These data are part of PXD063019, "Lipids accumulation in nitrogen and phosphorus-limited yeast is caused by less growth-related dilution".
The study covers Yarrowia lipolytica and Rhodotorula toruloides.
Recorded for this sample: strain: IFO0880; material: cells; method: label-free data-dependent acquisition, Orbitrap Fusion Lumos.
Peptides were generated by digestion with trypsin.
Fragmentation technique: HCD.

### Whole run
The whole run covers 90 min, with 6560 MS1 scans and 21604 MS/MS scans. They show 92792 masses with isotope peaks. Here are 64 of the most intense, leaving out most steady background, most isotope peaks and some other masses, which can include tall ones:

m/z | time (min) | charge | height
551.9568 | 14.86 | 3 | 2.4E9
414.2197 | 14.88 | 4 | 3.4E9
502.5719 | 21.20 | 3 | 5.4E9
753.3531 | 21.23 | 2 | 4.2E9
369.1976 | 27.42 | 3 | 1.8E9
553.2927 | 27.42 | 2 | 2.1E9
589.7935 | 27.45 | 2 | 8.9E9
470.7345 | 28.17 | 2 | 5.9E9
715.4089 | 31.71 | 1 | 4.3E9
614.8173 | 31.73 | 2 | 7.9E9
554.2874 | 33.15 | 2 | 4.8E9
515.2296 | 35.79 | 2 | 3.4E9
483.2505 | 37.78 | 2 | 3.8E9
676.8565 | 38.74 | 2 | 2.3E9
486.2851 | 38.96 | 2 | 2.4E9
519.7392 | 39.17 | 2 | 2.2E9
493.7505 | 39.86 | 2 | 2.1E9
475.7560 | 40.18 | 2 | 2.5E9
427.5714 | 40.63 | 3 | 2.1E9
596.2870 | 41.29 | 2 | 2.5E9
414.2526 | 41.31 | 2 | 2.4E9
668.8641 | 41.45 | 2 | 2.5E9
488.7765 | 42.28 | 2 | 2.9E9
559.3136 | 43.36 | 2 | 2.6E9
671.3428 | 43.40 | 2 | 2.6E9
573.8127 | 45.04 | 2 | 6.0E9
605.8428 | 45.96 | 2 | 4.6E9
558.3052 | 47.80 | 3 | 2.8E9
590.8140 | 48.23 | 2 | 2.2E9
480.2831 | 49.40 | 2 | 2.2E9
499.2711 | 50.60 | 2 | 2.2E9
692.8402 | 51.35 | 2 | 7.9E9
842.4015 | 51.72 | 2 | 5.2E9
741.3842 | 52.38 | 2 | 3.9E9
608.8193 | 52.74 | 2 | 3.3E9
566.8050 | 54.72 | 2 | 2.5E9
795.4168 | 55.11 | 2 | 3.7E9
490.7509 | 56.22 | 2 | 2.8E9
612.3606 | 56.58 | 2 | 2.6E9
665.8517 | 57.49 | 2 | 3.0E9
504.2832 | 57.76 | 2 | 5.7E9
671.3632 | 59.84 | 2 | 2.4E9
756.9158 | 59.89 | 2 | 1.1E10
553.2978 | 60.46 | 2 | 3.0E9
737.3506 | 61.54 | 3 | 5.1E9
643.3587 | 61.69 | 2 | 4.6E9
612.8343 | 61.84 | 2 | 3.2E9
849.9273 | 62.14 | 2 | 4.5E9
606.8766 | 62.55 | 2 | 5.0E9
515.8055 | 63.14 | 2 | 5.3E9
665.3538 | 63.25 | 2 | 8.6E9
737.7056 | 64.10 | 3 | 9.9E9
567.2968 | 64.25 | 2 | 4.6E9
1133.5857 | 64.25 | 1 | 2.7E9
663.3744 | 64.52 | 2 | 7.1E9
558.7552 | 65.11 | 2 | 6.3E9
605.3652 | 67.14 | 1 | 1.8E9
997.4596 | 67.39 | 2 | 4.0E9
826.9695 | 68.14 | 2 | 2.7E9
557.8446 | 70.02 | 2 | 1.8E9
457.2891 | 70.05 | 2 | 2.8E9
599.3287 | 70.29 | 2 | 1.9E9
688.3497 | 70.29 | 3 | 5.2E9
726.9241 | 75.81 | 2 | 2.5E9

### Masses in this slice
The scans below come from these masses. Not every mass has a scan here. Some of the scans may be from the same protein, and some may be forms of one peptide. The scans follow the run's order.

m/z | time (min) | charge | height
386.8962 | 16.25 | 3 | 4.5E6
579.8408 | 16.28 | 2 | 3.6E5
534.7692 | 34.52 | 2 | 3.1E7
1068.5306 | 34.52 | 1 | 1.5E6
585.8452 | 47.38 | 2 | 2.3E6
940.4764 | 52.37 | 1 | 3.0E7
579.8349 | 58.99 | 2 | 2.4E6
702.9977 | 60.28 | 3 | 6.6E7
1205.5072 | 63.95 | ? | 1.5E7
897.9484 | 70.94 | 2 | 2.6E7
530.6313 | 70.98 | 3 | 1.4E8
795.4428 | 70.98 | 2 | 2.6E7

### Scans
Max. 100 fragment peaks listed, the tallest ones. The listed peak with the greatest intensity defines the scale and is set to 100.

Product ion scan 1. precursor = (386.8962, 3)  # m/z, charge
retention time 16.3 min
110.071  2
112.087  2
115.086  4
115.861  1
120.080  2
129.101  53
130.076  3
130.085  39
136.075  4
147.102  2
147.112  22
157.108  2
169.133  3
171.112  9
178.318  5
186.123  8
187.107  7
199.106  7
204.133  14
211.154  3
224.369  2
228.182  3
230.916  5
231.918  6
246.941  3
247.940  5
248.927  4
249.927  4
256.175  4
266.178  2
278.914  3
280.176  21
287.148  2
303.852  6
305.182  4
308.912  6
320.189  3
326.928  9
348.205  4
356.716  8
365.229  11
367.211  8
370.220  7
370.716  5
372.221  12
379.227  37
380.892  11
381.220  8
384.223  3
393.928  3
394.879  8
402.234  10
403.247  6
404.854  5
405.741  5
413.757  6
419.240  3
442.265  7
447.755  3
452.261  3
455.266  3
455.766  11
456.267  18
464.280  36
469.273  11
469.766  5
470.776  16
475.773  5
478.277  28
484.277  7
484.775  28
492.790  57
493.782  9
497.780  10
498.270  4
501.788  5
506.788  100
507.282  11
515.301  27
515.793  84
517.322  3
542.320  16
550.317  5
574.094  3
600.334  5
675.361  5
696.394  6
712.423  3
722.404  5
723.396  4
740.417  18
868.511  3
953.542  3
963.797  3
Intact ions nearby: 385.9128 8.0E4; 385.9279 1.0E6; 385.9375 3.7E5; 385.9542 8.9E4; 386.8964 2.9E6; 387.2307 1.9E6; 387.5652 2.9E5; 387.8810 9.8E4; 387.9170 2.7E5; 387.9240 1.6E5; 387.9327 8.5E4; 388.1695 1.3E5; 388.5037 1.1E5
Interpretation: RVFRPTPTGK [99%]
From: Proteophosphoglycan ppg4 (AAT19DRAFT_10590, A0A2S9ZZ68)
Peaks accounted for: immonium R-NH3 (112.087), b2-NH3²⁺ (120.080), y1-H2O (129.101), y1-NH3 (130.085), y1 (147.112), internal-PT-CO (171.112), y2-H2O (186.123), y2-NH3 (187.107), internal-PT (199.106), y2 (204.133), a2 (228.182), b2 (256.175), b4²⁺ (280.176), y3 (305.182), b5-NH3²⁺ (320.189), b6-H2O²⁺ (370.220), b6-NH3²⁺ (370.716), b6²⁺ (379.227), prec-H2O³⁺ (380.892), prec-NH3³⁺ (381.220), y4-H2O (384.223), y4 (402.234), b3 (403.247), b7-NH3²⁺ (419.240), y8²⁺ (452.261), b8-H2O²⁺ (469.273), b8-NH3²⁺ (469.766), b8²⁺ (478.277), y9-H2O²⁺ (492.790), b9-H2O²⁺ (497.780), b9-NH3²⁺ (498.270), y9²⁺ (501.788), b9²⁺ (506.788), b4-NH3 (542.320), y6 (600.334), b6-NH3 (740.417)

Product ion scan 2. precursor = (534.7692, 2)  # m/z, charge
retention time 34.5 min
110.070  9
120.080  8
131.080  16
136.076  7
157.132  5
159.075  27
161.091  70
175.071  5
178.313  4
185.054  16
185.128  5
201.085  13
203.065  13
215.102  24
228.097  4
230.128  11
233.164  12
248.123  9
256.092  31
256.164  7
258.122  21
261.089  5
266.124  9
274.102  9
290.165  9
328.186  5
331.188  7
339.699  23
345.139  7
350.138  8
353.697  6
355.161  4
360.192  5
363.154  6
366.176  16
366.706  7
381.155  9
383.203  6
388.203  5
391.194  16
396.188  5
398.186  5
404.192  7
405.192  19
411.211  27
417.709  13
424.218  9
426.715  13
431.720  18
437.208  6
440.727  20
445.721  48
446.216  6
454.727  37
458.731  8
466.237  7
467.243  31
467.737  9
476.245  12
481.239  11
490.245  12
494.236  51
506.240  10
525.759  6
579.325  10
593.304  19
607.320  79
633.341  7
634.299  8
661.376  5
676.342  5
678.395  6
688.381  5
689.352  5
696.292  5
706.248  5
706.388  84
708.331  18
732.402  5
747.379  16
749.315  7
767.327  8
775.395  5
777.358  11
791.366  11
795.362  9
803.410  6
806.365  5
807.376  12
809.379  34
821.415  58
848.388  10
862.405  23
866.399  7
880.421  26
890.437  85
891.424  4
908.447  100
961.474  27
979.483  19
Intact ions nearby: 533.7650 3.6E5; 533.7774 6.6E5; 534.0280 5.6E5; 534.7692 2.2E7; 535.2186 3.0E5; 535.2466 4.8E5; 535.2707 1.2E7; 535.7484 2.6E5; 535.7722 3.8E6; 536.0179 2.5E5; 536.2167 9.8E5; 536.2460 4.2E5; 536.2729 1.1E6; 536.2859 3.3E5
Interpretation: LDHQLVDSAA [99%]
From: 3-isopropylmalate dehydrogenase (FGENESH: predicted gene_5.120, A0A0K3CAD4)
Peaks accounted for: immonium H (110.070), internal-SA-CO (131.080), internal-SA (159.075), y2 (161.091), internal-DS-CO (175.071), internal-DS-H2O (185.054), internal-DS (203.065), internal-VD (215.102), y3 (248.123), internal-DSA-H2O (256.092), internal-HQ (266.124), internal-DSA (274.102), internal-LVD (328.186), y4-H2O (345.139), b6²⁺ (353.697), y4 (363.154), b3 (366.176), b7²⁺ (411.211), b8-H2O²⁺ (445.721), b8-NH3²⁺ (446.216), b8²⁺ (454.727), a4 (466.237), b9-H2O²⁺ (481.239), b9²⁺ (490.245), b4 (494.236), prec-H2O²⁺ (525.759), a5 (579.325), b5 (607.320), a6 (678.395), b6-H2O (688.381), b6 (706.388), b7-H2O (803.410), b7 (821.415), b8-H2O (890.437), b8-NH3 (891.424), b8 (908.447), b9-H2O (961.474), b9 (979.483)

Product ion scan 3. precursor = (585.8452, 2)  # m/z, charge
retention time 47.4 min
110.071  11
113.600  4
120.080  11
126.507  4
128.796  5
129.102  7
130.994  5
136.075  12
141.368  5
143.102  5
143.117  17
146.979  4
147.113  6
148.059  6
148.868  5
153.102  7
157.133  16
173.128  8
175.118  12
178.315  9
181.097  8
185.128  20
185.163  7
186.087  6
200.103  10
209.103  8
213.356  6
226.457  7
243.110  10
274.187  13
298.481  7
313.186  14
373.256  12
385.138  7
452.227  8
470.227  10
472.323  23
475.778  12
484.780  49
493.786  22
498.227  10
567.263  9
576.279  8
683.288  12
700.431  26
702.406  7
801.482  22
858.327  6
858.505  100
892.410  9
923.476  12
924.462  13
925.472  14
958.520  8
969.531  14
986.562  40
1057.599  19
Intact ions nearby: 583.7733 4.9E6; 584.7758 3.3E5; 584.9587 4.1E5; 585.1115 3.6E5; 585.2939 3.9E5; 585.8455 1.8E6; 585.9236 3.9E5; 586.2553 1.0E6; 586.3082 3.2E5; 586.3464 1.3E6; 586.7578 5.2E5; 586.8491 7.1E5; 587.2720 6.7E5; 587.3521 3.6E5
Interpretation: IAQGTDIVVVR [99%]
From: 3-isopropylmalate dehydrogenase (FGENESH: predicted gene_5.120, A0A0K3CAD4)
Peaks accounted for: a2 (157.133), y1 (175.118), b2 (185.128), internal-QG (186.087), internal-AQ (200.103), y2 (274.187), b3 (313.186), y3 (373.256), y4 (472.323), y9-H2O²⁺ (484.780), y9²⁺ (493.786), y6 (700.431), y7 (801.482), y8 (858.505), y9-NH3 (969.531), y9 (986.562), y10 (1057.599)

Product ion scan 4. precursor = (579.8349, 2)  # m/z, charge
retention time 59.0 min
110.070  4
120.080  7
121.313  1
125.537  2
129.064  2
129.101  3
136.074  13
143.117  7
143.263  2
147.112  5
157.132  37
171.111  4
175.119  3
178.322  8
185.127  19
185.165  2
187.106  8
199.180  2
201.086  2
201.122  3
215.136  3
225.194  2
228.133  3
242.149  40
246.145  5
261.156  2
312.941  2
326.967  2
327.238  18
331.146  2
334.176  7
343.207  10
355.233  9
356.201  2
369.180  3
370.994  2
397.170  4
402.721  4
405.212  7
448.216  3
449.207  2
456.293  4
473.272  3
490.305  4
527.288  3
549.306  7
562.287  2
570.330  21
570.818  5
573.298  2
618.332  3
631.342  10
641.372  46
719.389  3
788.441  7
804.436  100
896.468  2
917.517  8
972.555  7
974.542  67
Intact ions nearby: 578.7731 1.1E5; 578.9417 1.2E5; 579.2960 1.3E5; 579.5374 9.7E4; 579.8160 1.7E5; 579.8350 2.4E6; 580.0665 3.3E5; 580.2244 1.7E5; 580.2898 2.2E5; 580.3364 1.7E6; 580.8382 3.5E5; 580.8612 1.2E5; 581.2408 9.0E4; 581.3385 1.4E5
Interpretation: ALGLYANIRPA [99%]
From: 3-isopropylmalate dehydrogenase (FGENESH: predicted gene_5.120, A0A0K3CAD4)
Peaks accounted for: immonium Y (136.074), internal-LG-CO (143.117), a2 (157.132), internal-LG (171.111), b2 (185.127), y2 (187.106), internal-NI (228.133), b3 (242.149), a4 (327.238), internal-GLY (334.176), y3 (343.207), b4 (355.233), y7²⁺ (402.721), internal-GLYA (405.212), y4 (456.293), y5 (570.330), y6 (641.372), y7 (804.436), y8 (917.517), b9 (972.555), y9 (974.542)

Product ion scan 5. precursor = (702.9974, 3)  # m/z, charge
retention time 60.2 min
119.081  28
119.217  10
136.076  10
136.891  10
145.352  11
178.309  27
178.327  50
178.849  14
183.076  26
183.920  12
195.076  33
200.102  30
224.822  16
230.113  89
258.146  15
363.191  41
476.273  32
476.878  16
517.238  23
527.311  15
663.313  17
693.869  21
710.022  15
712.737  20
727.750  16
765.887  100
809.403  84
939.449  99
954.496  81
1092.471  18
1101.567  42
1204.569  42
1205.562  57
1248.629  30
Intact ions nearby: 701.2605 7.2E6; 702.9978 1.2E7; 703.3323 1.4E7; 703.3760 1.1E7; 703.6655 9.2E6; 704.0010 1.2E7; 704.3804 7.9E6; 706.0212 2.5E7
Interpretation: TQMESPNAFFPHTEETLK [90%]
From: Proteophosphoglycan ppg4 (AAT19DRAFT_10590, A0A2S9ZZ68)
Peaks accounted for: b2 (230.113), y13²⁺ (765.887), y14²⁺ (809.403), y16²⁺ (939.449), y8 (954.496), y9 (1101.567), y10 (1248.629)

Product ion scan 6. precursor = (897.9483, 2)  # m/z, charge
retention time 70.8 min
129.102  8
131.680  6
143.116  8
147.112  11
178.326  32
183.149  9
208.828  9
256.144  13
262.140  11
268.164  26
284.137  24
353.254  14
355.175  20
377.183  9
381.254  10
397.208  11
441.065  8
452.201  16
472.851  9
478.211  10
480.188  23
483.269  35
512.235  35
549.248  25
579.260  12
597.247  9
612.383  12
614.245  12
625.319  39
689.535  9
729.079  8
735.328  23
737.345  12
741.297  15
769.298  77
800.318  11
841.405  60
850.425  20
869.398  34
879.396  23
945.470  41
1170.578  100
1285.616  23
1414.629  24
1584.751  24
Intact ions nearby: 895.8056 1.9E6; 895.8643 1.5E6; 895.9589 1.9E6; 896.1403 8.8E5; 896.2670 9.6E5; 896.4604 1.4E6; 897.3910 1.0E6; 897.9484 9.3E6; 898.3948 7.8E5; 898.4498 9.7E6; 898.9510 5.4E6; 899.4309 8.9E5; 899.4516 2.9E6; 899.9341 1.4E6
Interpretation: LPGIEDPQPLWASEDK [99%]
From: Proteophosphoglycan ppg4 (AAT19DRAFT_10590, A0A2S9ZZ68)
Peaks accounted for: y1-H2O (129.102), y1 (147.112), a2 (183.149), y2 (262.140), b3 (268.164), a4 (353.254), b4 (381.254), internal-PGIE (397.208), y4 (478.211), internal-PGIED (512.235), y5 (549.248), b6 (625.319), y6 (735.328), y15²⁺ (841.405), b8 (850.425), y8 (945.470), y10 (1170.578), y11 (1285.616), y12 (1414.629), y14 (1584.751)

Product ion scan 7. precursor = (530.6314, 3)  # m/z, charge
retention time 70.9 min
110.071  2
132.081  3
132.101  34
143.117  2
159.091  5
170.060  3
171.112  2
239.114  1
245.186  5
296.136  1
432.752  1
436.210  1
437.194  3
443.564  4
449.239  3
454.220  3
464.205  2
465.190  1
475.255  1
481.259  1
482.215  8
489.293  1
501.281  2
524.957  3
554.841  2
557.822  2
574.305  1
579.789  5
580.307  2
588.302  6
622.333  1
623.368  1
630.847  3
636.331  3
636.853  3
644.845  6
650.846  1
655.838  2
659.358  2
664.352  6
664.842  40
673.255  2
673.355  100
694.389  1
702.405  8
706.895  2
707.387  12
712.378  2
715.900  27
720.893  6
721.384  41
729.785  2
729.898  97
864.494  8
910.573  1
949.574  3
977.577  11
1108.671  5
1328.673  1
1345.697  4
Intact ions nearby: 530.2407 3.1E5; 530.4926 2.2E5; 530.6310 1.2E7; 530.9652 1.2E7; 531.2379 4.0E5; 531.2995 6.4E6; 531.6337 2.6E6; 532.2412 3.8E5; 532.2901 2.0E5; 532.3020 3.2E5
Interpretation: WGTHPTLRPEIGLL [99%]
From: 3-isopropylmalate dehydrogenase (FGENESH: predicted gene_5.120, A0A0K3CAD4)
Peaks accounted for: immonium H (110.071), y1 (132.101), internal-IG-CO (143.117), immonium W (159.091), internal-IG (171.112), internal-TH (239.114), y2 (245.186), internal-GTH (296.136), a4 (454.220), b4-H2O (464.205), b8²⁺ (475.255), b4 (482.215), prec-NH3³⁺ (524.957), y10²⁺ (554.841), b10-NH3²⁺ (579.789), b10²⁺ (588.302), y11²⁺ (623.368), b11-NH3²⁺ (636.331), b11²⁺ (644.845), b12-H2O²⁺ (664.352), b12-NH3²⁺ (664.842), b12²⁺ (673.355), internal-PTLRPE (694.389), y13²⁺ (702.405), b13-H2O²⁺ (720.893), b13-NH3²⁺ (721.384), b13²⁺ (729.898), y8 (910.573), y10 (1108.671), b12-NH3 (1328.673), b12 (1345.697)

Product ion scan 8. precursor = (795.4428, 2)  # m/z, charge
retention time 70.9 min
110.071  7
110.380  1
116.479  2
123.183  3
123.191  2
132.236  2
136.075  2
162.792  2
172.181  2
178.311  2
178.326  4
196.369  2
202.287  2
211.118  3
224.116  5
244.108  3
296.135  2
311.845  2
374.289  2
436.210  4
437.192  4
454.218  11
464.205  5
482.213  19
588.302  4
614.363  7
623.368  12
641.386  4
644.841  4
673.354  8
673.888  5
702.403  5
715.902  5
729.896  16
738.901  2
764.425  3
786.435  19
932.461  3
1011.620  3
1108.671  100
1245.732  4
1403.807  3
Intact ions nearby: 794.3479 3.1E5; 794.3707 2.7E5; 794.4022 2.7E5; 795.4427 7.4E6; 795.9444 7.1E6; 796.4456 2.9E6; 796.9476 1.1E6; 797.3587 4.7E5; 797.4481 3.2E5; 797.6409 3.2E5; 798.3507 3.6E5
Same neutral mass as scan 7, at another charge and at about the same time. The peaks in common include scan 7's b4, b10²⁺, b11²⁺, b12²⁺, b13²⁺, y10, y11²⁺ and y13²⁺.
Interpretation: WGTHPTLRPEIGLL [99%]
From: 3-isopropylmalate dehydrogenase (FGENESH: predicted gene_5.120, A0A0K3CAD4)
Peaks accounted for: immonium H (110.071), b2 (244.108), internal-GTH (296.135), a4 (454.218), b4-H2O (464.205), b4 (482.213), b10²⁺ (588.302), y11-H2O²⁺ (614.363), y11²⁺ (623.368), y6 (641.386), b11²⁺ (644.841), b12²⁺ (673.354), y12²⁺ (673.888), y13²⁺ (702.403), b13²⁺ (729.896), prec-H2O²⁺ (786.435), y9 (1011.620), y10 (1108.671), y11 (1245.732), y13 (1403.807)

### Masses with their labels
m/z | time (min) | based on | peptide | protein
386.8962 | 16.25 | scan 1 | RVFRPTPTGK | Proteophosphoglycan ppg4 (A0A2S9ZZ68)
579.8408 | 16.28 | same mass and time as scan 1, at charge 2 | RVFRPTPTGK | Proteophosphoglycan ppg4 (A0A2S9ZZ68)
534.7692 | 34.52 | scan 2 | LDHQLVDSAA | 3-isopropylmalate dehydrogenase (A0A0K3CAD4)
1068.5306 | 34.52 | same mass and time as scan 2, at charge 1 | LDHQLVDSAA | 3-isopropylmalate dehydrogenase (A0A0K3CAD4)
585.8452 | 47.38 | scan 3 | IAQGTDIVVVR | 3-isopropylmalate dehydrogenase (A0A0K3CAD4)
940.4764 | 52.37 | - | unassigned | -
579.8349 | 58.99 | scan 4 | ALGLYANIRPA | 3-isopropylmalate dehydrogenase (A0A0K3CAD4)
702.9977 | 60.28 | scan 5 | TQMESPNAFFPHTEETLK | Proteophosphoglycan ppg4 (A0A2S9ZZ68)
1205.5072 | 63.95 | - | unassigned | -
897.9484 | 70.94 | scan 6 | LPGIEDPQPLWASEDK | Proteophosphoglycan ppg4 (A0A2S9ZZ68)
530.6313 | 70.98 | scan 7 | WGTHPTLRPEIGLL | 3-isopropylmalate dehydrogenase (A0A0K3CAD4)
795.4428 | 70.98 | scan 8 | WGTHPTLRPEIGLL | 3-isopropylmalate dehydrogenase (A0A0K3CAD4)

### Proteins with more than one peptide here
- Scans 1, 5 and 6: 3 peptides of Proteophosphoglycan ppg4 (AAT19DRAFT_10590, A0A2S9ZZ68). These scans cover residues 511-520, 952-969 and 1062-1077 of its 1158 residues.
- Scans 2, 3, 4, 7 and 8: 4 peptides of 3-isopropylmalate dehydrogenase (FGENESH: predicted gene_5.120, A0A0K3CAD4). These scans cover residues 79-92, 97-107, 124-134 and 223-232 of its 378 residues.